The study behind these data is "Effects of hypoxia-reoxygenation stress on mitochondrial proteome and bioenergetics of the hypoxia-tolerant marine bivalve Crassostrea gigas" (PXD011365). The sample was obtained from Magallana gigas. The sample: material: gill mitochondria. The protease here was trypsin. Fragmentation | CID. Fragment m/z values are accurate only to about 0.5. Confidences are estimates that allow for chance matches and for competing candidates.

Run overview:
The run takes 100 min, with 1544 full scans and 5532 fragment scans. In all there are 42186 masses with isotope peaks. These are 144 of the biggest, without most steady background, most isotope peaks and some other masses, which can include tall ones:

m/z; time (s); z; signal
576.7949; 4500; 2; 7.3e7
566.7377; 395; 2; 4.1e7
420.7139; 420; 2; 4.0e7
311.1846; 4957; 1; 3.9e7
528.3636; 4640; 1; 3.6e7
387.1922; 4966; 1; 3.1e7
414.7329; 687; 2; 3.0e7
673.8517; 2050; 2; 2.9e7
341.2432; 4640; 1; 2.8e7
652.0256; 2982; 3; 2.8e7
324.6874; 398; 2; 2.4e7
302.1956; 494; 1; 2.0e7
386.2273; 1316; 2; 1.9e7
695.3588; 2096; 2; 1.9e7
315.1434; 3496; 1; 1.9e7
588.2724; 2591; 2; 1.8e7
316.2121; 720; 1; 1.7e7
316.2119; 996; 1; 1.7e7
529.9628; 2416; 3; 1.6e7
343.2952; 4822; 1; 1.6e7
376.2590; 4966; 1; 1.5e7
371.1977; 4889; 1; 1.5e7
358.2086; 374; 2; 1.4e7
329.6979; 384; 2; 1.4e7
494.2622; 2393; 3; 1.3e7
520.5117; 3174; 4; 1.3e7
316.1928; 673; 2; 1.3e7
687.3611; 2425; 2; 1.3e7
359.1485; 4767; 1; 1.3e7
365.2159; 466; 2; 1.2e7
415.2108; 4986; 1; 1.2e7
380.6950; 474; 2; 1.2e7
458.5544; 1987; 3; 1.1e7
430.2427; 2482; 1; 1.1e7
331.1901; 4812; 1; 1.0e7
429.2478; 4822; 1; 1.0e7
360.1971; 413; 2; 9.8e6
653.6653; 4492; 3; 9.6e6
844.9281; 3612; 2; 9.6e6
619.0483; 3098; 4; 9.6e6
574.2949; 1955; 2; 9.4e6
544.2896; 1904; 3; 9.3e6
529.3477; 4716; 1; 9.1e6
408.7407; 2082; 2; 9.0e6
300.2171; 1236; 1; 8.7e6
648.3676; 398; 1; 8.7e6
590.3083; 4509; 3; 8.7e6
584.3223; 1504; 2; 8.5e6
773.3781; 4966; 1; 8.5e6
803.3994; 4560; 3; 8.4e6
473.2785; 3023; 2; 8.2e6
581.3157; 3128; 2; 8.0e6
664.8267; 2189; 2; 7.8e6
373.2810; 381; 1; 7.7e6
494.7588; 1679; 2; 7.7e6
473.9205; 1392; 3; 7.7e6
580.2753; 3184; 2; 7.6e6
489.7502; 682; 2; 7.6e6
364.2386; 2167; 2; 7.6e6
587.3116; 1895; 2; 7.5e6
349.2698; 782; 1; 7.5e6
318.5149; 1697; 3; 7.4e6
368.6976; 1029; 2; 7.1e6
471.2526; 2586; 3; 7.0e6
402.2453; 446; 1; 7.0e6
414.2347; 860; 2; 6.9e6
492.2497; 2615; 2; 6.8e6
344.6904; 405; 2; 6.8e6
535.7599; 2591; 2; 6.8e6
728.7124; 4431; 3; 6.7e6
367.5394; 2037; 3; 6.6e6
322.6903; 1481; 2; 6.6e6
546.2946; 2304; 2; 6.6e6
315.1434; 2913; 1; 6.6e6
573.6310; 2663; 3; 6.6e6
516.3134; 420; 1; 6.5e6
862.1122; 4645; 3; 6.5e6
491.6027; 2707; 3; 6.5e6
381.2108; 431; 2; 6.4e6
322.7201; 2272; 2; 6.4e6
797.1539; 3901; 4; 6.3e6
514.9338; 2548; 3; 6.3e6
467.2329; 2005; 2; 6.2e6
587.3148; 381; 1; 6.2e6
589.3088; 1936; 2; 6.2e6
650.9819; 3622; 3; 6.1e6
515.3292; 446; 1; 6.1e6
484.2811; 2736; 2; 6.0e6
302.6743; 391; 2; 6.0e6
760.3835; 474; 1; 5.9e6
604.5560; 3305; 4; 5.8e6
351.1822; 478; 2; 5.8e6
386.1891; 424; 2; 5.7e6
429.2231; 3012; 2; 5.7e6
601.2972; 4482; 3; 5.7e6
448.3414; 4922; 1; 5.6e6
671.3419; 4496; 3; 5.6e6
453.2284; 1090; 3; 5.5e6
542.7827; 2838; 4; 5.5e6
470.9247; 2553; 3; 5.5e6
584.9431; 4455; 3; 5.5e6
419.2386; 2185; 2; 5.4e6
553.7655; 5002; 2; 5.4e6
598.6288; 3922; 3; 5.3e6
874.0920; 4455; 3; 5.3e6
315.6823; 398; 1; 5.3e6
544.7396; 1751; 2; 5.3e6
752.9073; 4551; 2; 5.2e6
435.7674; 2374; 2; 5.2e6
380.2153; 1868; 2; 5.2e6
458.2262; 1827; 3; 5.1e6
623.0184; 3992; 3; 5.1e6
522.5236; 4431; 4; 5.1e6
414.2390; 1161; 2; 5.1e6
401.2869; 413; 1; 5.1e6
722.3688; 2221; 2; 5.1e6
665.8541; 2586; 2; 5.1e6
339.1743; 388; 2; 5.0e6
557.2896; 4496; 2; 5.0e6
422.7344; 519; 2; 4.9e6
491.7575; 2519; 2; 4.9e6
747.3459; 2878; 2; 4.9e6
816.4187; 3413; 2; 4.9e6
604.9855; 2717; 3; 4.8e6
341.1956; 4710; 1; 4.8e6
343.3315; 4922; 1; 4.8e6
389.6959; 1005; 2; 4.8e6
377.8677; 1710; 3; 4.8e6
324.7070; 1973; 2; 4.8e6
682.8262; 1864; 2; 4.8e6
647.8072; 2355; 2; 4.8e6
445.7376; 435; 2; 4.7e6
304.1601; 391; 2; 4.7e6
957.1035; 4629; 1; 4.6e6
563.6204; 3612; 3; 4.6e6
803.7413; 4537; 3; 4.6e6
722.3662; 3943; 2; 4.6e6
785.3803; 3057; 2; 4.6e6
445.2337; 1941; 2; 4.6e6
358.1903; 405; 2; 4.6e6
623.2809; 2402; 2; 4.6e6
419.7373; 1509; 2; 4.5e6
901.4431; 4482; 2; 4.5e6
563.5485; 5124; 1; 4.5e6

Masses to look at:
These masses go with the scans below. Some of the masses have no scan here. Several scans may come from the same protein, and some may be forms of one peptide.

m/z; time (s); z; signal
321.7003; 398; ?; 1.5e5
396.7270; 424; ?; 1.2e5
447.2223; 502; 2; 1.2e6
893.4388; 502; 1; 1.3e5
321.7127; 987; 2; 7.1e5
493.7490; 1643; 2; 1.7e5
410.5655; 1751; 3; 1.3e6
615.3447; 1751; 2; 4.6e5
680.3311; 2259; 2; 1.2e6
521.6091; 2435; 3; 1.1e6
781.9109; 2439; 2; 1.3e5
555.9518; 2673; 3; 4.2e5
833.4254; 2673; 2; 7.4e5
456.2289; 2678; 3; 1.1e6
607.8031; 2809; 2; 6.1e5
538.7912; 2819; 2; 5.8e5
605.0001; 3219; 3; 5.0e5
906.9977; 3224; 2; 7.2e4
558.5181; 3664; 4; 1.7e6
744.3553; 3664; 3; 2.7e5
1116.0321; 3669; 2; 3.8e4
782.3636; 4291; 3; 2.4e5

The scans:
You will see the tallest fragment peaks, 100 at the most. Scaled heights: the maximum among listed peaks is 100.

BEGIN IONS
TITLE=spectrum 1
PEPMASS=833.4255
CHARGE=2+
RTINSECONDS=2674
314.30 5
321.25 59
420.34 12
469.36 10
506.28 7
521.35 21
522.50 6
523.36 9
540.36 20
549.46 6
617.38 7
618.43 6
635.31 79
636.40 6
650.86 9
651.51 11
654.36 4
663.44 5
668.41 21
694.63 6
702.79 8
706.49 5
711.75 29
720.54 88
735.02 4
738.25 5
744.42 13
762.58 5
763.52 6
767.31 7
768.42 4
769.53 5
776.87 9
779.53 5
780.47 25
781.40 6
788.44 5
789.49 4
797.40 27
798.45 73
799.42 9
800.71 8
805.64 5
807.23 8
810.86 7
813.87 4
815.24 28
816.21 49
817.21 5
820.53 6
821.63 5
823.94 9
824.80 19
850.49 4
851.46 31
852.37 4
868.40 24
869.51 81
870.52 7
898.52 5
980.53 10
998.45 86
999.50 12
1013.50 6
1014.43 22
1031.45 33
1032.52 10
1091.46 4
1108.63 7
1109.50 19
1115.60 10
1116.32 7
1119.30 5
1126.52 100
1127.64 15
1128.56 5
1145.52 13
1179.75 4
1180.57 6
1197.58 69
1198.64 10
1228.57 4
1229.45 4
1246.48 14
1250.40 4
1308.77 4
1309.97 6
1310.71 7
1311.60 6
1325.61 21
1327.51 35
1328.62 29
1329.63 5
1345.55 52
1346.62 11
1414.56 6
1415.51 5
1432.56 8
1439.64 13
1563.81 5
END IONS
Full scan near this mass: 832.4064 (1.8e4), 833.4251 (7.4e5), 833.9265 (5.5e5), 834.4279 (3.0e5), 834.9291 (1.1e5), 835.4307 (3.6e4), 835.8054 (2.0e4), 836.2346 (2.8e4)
Matched peaks: y3 +SSK 321.25; y4 +V 420.34; y5 +T 521.35; y6 +N 635.31; y7 +Y 798.45; y8 +A 869.51; y9 +E 998.45; y10 +Q 1126.52; y11 +A 1197.58; y12 +Q 1325.61; y12²⁺ 663.44; y13 +N 1439.64; y13²⁺ 720.54; y14²⁺ +L 776.87; b4 469.36; b5 +A 540.36; b6 +Q 668.41; b7 +E 797.40; b8 +A 868.40; b9 +Y 1031.45; b10 +N 1145.52; b11 +T 1246.48; b12 +V 1345.55; b13 +S 1432.56; y6-H2O 617.38; y9-H2O 980.53; y10-NH3 1109.50; y11-NH3 1180.57; b5-NH3 523.36; b7-H2O 779.53; b8-H2O 850.49; b9-H2O 1013.50; b9-NH3 1014.43; b11-H2O 1228.57; b7-NH3 or y7-H2O 780.47; y5 13C 522.50; y6 13C 636.40; y7 13C 799.42; y8 13C 870.52; y9 13C 999.50; b9 13C 1032.52; y10 13C 1127.64; y11 13C 1198.64; b11-H2O 13C 1229.45; b12 13C 1346.62
Putative peptide: ILNQAQEAYNTVSSK
Conf.: very high, 99%

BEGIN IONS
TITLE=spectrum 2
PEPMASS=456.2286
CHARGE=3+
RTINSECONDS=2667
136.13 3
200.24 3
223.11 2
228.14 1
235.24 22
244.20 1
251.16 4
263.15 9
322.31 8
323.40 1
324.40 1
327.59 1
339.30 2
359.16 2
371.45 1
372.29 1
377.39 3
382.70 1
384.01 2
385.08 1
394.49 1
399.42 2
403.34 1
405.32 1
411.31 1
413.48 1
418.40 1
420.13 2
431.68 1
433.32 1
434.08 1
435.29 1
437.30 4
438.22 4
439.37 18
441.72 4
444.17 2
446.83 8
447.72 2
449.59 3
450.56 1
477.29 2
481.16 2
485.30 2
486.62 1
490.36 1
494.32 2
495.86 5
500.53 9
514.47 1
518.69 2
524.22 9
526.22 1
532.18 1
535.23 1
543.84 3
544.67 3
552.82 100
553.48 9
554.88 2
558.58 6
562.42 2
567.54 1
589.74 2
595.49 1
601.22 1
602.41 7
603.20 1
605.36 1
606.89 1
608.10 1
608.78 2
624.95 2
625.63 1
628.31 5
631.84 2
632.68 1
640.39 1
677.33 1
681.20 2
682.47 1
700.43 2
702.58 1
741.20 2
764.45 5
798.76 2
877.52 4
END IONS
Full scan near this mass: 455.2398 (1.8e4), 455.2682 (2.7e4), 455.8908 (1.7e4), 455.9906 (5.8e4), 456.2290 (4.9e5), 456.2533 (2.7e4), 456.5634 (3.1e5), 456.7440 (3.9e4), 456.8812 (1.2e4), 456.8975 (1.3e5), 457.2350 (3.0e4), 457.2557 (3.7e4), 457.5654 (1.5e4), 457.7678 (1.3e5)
Matched peaks: y3²⁺ +HSR 200.24; y6 +SYD 764.45; y7 +L 877.52; y7²⁺ 439.37; y8²⁺ +I 495.86; y9²⁺ +N 552.82; y10²⁺ +V 602.41; b2 +YV 263.15; b3 +N 377.39; b9²⁺ 553.48; a2 235.24
Putative peptide: YVNILSYDHSR
Conf.: very high, 99%

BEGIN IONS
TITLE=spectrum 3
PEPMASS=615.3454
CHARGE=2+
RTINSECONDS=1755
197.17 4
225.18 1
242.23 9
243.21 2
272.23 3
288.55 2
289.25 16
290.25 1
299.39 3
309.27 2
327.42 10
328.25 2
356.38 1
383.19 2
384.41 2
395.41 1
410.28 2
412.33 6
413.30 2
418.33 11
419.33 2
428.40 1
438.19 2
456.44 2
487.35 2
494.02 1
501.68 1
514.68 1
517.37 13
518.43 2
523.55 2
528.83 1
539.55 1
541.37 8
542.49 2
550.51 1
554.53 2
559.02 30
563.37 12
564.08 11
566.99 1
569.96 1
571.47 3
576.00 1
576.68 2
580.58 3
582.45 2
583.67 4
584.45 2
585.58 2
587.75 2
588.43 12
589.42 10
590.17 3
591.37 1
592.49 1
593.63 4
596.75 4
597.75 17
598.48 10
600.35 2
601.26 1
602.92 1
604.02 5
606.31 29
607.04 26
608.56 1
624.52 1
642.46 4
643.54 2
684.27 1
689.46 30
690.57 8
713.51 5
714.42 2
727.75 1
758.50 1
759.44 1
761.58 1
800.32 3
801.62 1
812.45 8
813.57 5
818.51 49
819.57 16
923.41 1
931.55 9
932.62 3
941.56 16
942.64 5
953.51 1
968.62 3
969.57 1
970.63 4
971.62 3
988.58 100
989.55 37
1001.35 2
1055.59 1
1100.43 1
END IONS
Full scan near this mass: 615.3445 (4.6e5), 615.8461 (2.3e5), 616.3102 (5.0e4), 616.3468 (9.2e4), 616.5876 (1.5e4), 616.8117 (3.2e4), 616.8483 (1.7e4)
Matched peaks: y2 +NR 289.25; y3 +E 418.33; y4 +V 517.37; y5 +A 588.43; y6 +T 689.46; y7 +E 818.51; y8 +I 931.55; y9 +G 988.58; y10²⁺ +K 559.02; b2 +LK 242.23; b3 +G 299.39; b4 +I 412.33; b5 +E 541.37; b6 +T 642.46; b7 +A 713.51; b8 +V 812.45; b9 +E 941.56; y2-NH3 272.23; y9-H2O 970.63; a4 384.41; precursor-H2O²⁺ 606.31; b4 13C 413.30; y3 13C 419.33; y4 13C 518.43; b5 13C 542.49; b6 13C 643.54; y6 13C 690.57; b7 13C 714.42; b8 13C 813.57; y7 13C 819.57; y8 13C 932.62; b9 13C 942.64; y9 13C 989.55
Putative peptide: LKGIETAVENR
Conf.: very high, 99%

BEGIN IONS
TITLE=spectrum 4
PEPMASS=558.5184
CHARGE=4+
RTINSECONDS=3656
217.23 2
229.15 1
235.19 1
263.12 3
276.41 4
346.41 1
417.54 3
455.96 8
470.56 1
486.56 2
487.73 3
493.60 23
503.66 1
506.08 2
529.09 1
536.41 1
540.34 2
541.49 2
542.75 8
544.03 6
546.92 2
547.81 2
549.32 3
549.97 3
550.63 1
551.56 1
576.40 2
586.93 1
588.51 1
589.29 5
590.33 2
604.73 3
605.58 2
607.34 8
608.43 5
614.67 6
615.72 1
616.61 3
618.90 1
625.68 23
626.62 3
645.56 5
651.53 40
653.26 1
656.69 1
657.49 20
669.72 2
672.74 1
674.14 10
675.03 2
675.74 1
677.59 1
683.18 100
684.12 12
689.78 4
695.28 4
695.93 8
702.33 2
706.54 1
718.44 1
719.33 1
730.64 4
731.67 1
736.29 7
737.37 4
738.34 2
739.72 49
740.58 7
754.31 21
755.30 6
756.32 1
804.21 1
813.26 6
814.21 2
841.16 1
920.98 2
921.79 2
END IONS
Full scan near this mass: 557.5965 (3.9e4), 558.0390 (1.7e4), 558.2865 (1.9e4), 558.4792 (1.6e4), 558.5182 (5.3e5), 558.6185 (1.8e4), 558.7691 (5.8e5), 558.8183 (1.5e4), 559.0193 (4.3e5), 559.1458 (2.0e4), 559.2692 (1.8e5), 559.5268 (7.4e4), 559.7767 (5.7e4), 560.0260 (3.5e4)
Matched peaks: y8²⁺ 544.03; y9²⁺ +Y 625.68; y10²⁺ +D 683.18; y11²⁺ +I 739.72; y11³⁺ 493.60; y12³⁺ +F 542.75; b2 +FD 263.12; b4 +QD 506.08; b5 +T 607.34; b6 +F 754.31; b16³⁺ 695.93; b5-H2O 589.29; b6-H2O 736.29; y10-H2O²⁺ or y10-NH3²⁺ 674.14; b5-H2O 13C 590.33; b6 13C 755.30
Putative peptide: FDQDTFIDYDKYEYKLK
Conf.: very high, 99%

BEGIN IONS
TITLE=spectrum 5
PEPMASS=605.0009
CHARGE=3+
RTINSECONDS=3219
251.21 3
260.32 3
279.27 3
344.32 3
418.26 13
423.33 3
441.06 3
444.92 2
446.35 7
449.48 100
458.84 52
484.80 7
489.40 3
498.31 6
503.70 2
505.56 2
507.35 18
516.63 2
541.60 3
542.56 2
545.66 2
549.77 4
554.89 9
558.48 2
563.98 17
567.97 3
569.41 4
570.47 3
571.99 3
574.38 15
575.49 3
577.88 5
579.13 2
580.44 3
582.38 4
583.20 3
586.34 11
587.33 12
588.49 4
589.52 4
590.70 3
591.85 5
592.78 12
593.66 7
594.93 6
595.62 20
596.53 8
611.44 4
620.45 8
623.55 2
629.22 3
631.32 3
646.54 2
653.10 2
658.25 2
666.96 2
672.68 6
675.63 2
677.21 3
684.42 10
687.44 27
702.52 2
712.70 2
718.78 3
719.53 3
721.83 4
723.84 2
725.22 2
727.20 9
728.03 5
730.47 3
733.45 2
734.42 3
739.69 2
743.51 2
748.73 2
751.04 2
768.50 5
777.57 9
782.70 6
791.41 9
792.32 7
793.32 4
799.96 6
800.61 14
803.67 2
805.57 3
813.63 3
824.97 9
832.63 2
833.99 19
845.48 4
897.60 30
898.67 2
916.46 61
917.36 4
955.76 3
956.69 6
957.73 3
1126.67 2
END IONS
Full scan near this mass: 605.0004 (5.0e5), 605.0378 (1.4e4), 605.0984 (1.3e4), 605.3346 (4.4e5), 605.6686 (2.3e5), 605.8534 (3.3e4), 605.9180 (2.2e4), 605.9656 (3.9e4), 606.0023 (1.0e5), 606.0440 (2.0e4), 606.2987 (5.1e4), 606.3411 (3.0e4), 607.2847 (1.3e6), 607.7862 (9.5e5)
Matched peaks: y2 +IK 260.32; y4 +SV 446.35; y5 +Q 574.38; y6 +I 687.44; y7 +I 800.61; y8 +P 897.60; y8²⁺ 449.48; y9²⁺ +A 484.80; y14²⁺ 799.96; b6 730.47; b7 +D 845.48; b8 +A 916.46; b8²⁺ 458.84; b9²⁺ +P 507.35; b10 +I 1126.67; b10²⁺ 563.98; b11²⁺ +I 620.45; b12²⁺ +Q 684.42; b14²⁺ +SV 777.57; b15²⁺ +I 833.99; b10-H2O²⁺ 554.89; b15-H2O²⁺ 824.97; a5 587.33; y14-NH3²⁺ or y14-H2O²⁺ 791.41; y5 13C 575.49; y8 13C 898.67; b8 13C 917.36
Putative peptide: TLRPM(+15.99)DDAPIIQSVIK
Conf.: very high, 99%

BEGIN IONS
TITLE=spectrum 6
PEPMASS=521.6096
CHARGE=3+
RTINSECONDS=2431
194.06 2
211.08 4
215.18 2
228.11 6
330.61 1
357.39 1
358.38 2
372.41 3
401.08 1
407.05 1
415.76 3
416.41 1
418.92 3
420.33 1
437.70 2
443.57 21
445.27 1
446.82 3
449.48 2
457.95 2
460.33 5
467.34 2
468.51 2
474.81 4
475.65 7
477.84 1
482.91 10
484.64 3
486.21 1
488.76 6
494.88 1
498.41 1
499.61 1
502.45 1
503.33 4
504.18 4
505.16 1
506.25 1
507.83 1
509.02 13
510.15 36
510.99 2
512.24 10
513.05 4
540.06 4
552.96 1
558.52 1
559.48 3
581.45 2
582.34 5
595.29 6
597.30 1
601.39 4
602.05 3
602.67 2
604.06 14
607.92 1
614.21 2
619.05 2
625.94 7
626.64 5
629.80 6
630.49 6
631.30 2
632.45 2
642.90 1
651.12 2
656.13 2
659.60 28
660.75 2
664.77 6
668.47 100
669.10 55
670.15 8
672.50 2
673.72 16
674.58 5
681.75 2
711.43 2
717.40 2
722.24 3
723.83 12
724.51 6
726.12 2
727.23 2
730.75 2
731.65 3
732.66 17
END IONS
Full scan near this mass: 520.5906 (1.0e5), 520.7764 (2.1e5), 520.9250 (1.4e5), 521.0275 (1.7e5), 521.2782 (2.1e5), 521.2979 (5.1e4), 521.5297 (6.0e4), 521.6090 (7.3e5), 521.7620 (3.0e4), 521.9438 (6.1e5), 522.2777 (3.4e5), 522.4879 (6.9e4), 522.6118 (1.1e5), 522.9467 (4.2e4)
Matched peaks: y4 595.29; y9²⁺ 604.06; y10²⁺ +E 668.47; y11²⁺ +Q 732.66; b2 +VQ 228.11; b6 727.23; y10-H2O²⁺ 659.60; y11-H2O³⁺ or y11-NH3³⁺ 482.91; y11-NH3²⁺ or y11-H2O²⁺ 723.83
Putative peptide: VQEQELLQKYER
Conf.: very high, 99%

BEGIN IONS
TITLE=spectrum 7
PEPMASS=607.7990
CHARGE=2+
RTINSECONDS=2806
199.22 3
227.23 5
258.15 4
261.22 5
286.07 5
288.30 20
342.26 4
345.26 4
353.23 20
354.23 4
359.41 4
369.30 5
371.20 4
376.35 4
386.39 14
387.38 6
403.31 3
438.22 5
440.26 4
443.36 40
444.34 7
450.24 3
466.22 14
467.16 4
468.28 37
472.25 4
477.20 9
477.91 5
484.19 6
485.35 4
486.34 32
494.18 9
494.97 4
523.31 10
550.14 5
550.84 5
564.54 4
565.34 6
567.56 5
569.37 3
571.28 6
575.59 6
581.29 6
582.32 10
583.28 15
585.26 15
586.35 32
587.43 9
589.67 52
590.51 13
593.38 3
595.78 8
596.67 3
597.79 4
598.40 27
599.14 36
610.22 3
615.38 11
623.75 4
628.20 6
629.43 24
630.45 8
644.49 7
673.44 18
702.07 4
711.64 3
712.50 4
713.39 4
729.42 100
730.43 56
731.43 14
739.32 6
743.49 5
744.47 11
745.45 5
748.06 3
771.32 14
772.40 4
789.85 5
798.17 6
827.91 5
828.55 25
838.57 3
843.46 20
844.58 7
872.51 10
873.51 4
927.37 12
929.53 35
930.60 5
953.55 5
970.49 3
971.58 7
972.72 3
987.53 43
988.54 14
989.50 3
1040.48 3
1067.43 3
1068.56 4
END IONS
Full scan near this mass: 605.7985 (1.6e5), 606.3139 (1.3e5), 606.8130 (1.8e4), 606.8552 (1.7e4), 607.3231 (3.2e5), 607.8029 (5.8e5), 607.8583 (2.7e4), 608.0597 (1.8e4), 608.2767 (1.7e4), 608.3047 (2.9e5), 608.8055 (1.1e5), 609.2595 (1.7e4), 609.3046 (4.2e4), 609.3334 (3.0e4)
Matched peaks: nothing assigned
Putative peptide: unidentified

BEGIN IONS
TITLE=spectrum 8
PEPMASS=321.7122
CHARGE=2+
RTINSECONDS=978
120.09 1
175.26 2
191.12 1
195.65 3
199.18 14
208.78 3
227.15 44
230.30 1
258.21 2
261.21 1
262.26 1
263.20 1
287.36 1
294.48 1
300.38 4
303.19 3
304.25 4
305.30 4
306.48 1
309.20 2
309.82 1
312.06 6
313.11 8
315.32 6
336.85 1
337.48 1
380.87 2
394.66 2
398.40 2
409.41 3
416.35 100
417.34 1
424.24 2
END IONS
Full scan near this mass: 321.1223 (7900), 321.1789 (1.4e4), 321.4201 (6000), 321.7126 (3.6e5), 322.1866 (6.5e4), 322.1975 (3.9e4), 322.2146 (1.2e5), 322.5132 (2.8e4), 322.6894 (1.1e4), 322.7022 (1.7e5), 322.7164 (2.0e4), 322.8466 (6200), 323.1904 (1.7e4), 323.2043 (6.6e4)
Matched peaks: nothing assigned
Putative peptide: unknown

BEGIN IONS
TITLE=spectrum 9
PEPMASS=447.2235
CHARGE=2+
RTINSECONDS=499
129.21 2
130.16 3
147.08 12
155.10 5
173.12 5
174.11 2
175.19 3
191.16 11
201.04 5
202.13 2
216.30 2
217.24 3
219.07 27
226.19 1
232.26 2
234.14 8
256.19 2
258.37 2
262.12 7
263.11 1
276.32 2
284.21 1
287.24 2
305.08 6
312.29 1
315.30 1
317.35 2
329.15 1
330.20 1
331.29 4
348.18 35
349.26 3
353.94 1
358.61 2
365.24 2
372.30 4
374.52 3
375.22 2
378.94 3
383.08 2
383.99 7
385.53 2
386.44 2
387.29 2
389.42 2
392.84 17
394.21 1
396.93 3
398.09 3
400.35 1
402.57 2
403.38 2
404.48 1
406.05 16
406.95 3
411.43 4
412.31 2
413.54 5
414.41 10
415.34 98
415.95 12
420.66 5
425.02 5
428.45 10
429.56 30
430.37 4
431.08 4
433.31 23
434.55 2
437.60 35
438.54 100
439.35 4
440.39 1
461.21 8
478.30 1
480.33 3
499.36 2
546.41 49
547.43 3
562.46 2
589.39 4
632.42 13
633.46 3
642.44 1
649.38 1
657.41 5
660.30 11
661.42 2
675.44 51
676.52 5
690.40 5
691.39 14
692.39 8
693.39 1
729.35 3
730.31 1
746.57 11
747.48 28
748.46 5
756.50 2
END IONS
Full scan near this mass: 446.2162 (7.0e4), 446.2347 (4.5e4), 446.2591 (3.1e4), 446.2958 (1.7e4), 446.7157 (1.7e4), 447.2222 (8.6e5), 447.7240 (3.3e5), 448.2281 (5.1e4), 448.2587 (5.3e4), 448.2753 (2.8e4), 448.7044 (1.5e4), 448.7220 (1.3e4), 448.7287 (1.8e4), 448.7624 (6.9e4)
Matched peaks: y1 +Q 147.08; y2 +S 234.14; y4 +KA 433.31; y5 +L 546.41; y6 +E 675.44; y7 +A 746.57; b2 +M(+15.99)A 219.07; b3 +E 348.18; b4 +L 461.21; b5 +K 589.39; b6 +A 660.30; b7 +S 747.48; y1-NH3 130.16; y6-H2O 657.41; b2-H2O 201.04; a2 191.16; a6 632.42; precursor-H2O²⁺ 438.54; y5 13C 547.43; b6 13C 661.42; y6 13C 676.52; b7 13C 748.46
Putative peptide: M(+15.99)AELKASQ
Conf.: very high, 99%

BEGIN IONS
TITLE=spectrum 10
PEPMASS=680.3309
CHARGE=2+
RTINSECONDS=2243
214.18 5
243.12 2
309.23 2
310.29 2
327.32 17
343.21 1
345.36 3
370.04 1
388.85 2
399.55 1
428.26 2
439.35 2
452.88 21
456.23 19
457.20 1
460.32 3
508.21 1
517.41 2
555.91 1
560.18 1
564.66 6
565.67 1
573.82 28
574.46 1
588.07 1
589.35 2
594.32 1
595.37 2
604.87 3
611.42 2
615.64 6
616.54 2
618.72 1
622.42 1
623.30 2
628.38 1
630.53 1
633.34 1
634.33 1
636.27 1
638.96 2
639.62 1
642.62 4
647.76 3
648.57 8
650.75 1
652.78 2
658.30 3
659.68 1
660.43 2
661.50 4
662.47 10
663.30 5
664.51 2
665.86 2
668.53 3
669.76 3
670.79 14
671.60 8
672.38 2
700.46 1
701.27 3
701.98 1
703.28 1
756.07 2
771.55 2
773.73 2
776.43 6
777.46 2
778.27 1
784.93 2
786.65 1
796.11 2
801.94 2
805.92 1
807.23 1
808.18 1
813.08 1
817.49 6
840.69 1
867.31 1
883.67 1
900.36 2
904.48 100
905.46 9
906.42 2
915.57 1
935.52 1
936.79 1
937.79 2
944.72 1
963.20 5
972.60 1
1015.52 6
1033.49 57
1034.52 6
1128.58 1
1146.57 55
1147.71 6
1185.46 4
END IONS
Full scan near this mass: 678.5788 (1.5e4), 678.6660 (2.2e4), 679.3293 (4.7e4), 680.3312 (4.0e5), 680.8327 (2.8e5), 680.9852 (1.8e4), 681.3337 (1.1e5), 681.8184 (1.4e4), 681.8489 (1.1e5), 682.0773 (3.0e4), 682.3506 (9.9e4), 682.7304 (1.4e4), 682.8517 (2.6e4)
Matched peaks: y3 +GLR 345.36; y4 +D 460.32; y5 +E 589.35; y8 +PM(+15.99)A 904.48; y8²⁺ 452.88; y9 +E 1033.49; y10 +I 1146.57; y10²⁺ 573.82; b2 +NV 214.18; b3 +I 327.32; b4 +E 456.23; b7 +PM(+15.99)A 771.55; b8 +E 900.36; b11 +DGL 1185.46; b3-NH3 310.29; b4 13C 457.20; y8 13C 905.46; y9 13C 1034.52; y10 13C 1147.71
Putative peptide: NVIEPM(+15.99)AEDGLR
Conf.: very high, 99%

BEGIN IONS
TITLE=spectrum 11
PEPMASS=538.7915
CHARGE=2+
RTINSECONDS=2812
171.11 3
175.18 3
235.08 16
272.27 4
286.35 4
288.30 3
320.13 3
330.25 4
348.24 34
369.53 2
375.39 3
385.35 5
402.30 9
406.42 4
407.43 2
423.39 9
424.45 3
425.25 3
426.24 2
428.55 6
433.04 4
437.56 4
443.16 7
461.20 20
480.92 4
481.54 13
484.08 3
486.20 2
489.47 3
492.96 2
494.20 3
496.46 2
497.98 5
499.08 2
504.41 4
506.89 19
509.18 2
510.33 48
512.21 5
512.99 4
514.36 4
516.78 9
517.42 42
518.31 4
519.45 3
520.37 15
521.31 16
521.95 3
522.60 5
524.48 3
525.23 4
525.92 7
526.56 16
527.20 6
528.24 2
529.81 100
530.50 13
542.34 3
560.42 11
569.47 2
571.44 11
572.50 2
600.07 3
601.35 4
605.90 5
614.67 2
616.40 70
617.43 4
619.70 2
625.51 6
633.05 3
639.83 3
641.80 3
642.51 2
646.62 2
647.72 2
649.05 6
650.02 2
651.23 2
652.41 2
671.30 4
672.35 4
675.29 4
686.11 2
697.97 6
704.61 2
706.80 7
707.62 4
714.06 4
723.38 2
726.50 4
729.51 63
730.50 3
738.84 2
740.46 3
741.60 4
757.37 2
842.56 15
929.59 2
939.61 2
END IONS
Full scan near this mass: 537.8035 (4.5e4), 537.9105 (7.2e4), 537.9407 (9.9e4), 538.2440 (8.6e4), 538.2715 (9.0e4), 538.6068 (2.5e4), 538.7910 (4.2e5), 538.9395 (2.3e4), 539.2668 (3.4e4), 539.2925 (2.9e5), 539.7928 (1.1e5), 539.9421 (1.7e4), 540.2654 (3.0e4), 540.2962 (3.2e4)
Matched peaks: y1 +R 175.18; y2 +L 288.30; y3 +N 402.30; y4 +D 517.42; y5 +V 616.40; y6 +L 729.51; y7 +L 842.56; y8 +S 929.59; b2 +M(+15.99)S 235.08; b3 +L 348.24; b4 +L 461.20; b5 +V 560.42; b6 +D 675.29; b3-H2O 330.25; b5-H2O 542.34; precursor-H2O²⁺ 529.81; y4 13C 518.31; y5 13C 617.43; y6 13C 730.50
Putative peptide: M(+15.99)SLLVDNLR
Conf.: very high, 99%

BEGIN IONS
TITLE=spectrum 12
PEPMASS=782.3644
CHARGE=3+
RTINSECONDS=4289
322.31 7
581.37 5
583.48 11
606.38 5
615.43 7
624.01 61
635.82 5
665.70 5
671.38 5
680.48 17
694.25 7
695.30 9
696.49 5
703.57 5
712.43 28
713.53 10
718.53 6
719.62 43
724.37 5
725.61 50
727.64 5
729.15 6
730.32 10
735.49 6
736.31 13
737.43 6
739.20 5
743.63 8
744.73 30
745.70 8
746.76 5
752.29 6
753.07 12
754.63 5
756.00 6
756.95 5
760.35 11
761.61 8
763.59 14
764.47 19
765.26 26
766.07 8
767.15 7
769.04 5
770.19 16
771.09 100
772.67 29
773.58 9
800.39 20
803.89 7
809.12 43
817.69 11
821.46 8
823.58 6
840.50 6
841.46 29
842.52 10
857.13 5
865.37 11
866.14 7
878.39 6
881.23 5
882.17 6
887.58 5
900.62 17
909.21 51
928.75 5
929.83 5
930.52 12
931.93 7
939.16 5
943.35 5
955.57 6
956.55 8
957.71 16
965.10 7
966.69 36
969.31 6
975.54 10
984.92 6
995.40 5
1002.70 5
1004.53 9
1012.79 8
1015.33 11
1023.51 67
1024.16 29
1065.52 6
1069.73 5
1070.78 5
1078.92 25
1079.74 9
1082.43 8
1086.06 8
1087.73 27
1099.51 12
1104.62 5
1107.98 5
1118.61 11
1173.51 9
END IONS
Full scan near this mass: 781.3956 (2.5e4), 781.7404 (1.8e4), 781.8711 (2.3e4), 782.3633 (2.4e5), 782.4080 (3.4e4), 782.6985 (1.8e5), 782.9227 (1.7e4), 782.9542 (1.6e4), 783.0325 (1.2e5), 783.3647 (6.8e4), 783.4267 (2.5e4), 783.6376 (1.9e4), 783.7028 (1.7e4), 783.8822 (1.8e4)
Matched peaks: y2 +FR 322.31; y4 +NF 583.48; y5 +E 712.43; y6 +E 841.46; y7 +Y 1004.53; y8 +N 1118.61; y9²⁺ +K 624.01; y10²⁺ +I 680.48; y12²⁺ +QE 809.12; y13²⁺ +I 865.37; y14²⁺ +S 909.21; y15²⁺ +D 966.69; y16²⁺ +N 1023.51; y17²⁺ +Q 1087.73; y17³⁺ 725.61; y18³⁺ +N 763.59; b10 1099.51; b13²⁺ +KNY 753.07; b14²⁺ +E 817.69; b16²⁺ +EN 939.16; b18²⁺ +FF 1086.06; y5-NH3 695.30; y5-NH3 13C 696.49; y5 13C 713.53; y6 13C 842.52
Putative peptide: GNQNDSIQEIKNYEENFFR
Conf.: very high, 99%

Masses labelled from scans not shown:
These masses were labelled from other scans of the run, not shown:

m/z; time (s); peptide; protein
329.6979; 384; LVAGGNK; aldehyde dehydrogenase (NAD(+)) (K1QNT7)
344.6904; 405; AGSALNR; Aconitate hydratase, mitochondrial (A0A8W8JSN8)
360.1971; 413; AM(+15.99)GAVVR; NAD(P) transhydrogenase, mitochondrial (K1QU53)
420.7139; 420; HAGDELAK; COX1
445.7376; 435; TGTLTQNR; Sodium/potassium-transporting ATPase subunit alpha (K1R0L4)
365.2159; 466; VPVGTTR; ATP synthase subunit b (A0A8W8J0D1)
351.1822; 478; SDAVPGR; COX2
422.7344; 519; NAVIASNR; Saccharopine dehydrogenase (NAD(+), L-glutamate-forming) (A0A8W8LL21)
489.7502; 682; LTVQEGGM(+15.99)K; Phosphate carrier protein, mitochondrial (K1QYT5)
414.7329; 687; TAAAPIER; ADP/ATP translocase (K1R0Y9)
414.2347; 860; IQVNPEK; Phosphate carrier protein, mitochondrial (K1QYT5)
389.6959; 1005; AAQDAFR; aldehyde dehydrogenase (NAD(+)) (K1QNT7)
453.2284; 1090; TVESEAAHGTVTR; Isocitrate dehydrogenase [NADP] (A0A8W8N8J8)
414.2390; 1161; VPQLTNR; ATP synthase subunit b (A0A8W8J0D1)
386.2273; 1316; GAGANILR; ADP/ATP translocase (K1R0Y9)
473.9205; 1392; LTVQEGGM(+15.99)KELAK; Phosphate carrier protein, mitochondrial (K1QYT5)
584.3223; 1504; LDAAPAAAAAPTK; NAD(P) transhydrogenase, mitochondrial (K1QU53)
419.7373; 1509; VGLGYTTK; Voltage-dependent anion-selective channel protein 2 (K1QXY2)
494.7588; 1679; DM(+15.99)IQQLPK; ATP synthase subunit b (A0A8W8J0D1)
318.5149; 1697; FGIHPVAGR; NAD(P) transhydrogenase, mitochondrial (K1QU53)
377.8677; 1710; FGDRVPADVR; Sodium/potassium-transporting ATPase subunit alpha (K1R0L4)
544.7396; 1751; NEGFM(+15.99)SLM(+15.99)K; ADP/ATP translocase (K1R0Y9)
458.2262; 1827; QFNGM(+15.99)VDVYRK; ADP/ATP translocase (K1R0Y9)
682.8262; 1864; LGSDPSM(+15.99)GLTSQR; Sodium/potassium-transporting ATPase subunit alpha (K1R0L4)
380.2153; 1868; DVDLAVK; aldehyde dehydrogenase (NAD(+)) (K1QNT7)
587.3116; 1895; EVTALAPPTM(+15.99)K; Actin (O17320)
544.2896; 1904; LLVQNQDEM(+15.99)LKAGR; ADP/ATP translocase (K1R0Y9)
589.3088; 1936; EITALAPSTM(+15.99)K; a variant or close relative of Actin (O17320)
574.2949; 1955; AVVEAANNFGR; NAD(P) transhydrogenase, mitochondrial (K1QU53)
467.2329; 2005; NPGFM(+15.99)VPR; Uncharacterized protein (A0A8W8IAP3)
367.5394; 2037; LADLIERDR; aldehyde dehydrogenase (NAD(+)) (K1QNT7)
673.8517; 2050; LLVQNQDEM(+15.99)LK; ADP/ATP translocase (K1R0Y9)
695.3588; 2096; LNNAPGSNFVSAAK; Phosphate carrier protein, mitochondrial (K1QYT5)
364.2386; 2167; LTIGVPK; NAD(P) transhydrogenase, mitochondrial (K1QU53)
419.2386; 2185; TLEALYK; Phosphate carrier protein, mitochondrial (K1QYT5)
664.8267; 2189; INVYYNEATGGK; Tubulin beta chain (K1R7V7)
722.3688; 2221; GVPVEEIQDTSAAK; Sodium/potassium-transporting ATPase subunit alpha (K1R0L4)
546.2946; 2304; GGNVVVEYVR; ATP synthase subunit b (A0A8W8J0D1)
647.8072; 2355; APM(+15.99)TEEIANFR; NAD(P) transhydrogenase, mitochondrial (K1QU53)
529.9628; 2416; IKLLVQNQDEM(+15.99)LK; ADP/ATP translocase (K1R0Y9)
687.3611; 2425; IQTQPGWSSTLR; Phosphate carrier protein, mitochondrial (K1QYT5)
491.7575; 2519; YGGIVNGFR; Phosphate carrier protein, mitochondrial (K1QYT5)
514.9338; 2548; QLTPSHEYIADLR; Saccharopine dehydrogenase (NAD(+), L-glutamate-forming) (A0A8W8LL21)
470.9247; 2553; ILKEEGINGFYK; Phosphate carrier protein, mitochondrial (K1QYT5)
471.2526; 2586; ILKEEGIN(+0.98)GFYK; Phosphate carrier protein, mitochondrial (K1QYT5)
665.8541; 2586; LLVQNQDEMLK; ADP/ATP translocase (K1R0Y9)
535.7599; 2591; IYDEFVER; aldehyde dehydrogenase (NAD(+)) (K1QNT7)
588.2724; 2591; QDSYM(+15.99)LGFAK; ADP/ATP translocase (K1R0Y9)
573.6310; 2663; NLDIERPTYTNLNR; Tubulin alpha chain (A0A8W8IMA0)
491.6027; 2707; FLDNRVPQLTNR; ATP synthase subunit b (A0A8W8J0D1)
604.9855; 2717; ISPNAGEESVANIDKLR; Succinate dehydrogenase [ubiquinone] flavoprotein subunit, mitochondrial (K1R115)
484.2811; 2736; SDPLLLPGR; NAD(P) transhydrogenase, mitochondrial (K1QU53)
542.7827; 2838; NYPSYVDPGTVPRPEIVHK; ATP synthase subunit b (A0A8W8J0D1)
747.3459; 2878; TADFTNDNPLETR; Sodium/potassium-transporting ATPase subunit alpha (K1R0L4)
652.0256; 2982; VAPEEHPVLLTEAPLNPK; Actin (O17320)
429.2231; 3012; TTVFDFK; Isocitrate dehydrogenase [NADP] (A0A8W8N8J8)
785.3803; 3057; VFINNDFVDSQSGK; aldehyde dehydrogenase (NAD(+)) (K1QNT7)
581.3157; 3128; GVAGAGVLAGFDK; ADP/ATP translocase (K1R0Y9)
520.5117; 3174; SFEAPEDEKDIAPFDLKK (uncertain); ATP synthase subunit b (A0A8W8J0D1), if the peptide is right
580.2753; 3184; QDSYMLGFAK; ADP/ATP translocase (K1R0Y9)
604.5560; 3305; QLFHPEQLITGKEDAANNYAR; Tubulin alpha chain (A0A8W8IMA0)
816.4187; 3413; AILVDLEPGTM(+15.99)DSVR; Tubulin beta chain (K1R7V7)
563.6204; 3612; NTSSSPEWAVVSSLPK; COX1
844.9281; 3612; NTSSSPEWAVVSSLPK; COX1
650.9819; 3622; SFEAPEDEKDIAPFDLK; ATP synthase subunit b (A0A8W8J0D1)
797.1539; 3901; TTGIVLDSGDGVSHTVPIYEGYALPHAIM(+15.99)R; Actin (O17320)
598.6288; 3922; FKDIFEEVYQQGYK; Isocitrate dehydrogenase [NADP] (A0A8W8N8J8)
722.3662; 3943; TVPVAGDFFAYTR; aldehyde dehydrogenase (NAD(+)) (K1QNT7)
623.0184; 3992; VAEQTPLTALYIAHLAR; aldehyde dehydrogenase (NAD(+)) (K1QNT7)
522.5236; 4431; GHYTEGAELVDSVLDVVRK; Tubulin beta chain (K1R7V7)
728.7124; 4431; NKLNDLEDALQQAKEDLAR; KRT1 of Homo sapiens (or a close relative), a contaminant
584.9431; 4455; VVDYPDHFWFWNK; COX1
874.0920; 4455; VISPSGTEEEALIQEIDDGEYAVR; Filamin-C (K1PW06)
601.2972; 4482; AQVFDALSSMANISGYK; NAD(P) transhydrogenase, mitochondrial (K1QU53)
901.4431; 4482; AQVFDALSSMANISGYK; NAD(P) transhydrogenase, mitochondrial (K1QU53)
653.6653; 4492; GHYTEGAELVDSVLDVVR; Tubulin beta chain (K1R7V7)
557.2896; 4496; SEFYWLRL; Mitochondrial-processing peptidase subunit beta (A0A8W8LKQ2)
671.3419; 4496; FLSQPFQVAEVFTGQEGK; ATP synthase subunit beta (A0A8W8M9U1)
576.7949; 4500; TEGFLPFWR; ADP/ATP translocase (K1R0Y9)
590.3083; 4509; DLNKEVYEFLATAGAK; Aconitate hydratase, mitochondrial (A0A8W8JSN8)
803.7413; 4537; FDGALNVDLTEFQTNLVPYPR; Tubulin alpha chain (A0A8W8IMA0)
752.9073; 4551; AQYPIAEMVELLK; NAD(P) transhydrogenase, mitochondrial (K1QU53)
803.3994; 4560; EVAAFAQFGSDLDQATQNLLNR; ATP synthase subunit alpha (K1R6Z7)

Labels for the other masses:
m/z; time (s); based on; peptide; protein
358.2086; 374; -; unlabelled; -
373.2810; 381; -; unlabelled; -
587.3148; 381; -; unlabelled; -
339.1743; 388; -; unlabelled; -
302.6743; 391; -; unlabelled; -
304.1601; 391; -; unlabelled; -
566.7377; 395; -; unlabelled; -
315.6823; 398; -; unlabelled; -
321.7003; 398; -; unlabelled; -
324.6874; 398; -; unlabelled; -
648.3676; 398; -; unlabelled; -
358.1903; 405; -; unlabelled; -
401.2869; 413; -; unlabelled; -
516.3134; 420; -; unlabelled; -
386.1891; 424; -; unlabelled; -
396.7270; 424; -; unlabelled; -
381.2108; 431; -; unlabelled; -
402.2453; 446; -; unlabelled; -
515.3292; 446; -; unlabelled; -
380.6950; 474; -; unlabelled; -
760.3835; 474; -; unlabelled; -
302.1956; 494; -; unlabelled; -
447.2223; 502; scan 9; M(+15.99)AELKASQ; Aconitate hydratase, mitochondrial (A0A8W8JSN8)
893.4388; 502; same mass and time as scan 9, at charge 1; M(+15.99)AELKASQ; Aconitate hydratase, mitochondrial (A0A8W8JSN8)
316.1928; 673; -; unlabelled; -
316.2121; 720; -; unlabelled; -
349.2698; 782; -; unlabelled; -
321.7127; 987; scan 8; unlabelled; -
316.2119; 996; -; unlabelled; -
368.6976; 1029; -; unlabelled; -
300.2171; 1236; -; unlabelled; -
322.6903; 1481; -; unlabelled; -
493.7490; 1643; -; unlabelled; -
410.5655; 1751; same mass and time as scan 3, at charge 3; LKGIETAVENR; MICOS complex subunit MIC60 (A0A8W8IMY3)
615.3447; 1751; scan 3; LKGIETAVENR; MICOS complex subunit MIC60 (A0A8W8IMY3)
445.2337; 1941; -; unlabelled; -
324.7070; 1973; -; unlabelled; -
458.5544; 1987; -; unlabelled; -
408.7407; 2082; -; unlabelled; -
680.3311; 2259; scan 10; NVIEPM(+15.99)AEDGLR; Calcium-transporting ATPase (A0A8W8LZZ6)
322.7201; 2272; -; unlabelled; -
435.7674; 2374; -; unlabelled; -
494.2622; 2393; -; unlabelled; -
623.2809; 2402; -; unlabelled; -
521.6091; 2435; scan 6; VQEQELLQKYER; MICOS complex subunit MIC60 (A0A8W8IMY3)
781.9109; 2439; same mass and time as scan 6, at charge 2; VQEQELLQKYER; MICOS complex subunit MIC60 (A0A8W8IMY3)
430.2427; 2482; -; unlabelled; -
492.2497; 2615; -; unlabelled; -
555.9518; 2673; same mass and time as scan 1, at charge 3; ILNQAQEAYNTVSSK; MICOS complex subunit MIC60 (A0A8W8IMY3)
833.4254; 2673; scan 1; ILNQAQEAYNTVSSK; MICOS complex subunit MIC60 (A0A8W8IMY3)
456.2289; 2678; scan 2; YVNILSYDHSR; protein-tyrosine-phosphatase (A0A8W8J8L1)
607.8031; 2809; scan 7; unlabelled; -
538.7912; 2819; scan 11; M(+15.99)SLLVDNLR; a variant or close relative of protein-tyrosine-phosphatase (A0A8W8J8L1)
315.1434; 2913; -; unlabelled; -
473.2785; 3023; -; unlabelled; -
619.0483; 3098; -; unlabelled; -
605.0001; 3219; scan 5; TLRPM(+15.99)DDAPIIQSVIK; Pyruvate dehydrogenase E1 component subunit beta (A0A8W8LUK7)
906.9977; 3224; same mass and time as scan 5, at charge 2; TLRPM(+15.99)DDAPIIQSVIK; Pyruvate dehydrogenase E1 component subunit beta (A0A8W8LUK7)
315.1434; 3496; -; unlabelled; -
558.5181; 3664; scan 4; FDQDTFIDYDKYEYKLK; Aconitate hydratase, mitochondrial (A0A8W8JSN8)
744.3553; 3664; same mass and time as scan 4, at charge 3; FDQDTFIDYDKYEYKLK; Aconitate hydratase, mitochondrial (A0A8W8JSN8)
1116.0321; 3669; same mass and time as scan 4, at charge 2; FDQDTFIDYDKYEYKLK; Aconitate hydratase, mitochondrial (A0A8W8JSN8)
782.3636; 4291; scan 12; GNQNDSIQEIKNYEENFFR; Dynamin-like GTPase OPA1, mitochondrial (A0A8W8JXI1)
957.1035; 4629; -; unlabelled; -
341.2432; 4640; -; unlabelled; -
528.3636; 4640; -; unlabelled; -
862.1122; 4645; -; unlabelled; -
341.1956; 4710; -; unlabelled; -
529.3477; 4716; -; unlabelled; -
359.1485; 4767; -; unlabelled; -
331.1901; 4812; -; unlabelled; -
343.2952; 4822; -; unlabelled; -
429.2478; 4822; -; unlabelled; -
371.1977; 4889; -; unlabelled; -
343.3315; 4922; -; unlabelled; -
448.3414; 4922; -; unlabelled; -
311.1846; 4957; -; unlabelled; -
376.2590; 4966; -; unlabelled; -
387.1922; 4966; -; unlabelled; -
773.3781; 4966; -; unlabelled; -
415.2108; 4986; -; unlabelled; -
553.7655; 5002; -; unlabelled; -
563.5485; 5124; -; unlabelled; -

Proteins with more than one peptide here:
- Scans 1, 3 and 6: 3 peptides of MICOS complex subunit MIC60 (A0A8W8IMY3, Magallana gigas). These scans cover residues 272-286, 441-452 and 476-486 of its 691 residues.
- Scans 2 and 11: 2 peptides of protein-tyrosine-phosphatase (A0A8W8J8L1, Magallana gigas) or of its close relatives.
- Scans 4 and 9: 2 peptides of Aconitate hydratase, mitochondrial (A0A8W8JSN8, Magallana gigas). These scans cover residues 38-54 and 776-783 of its 783 residues.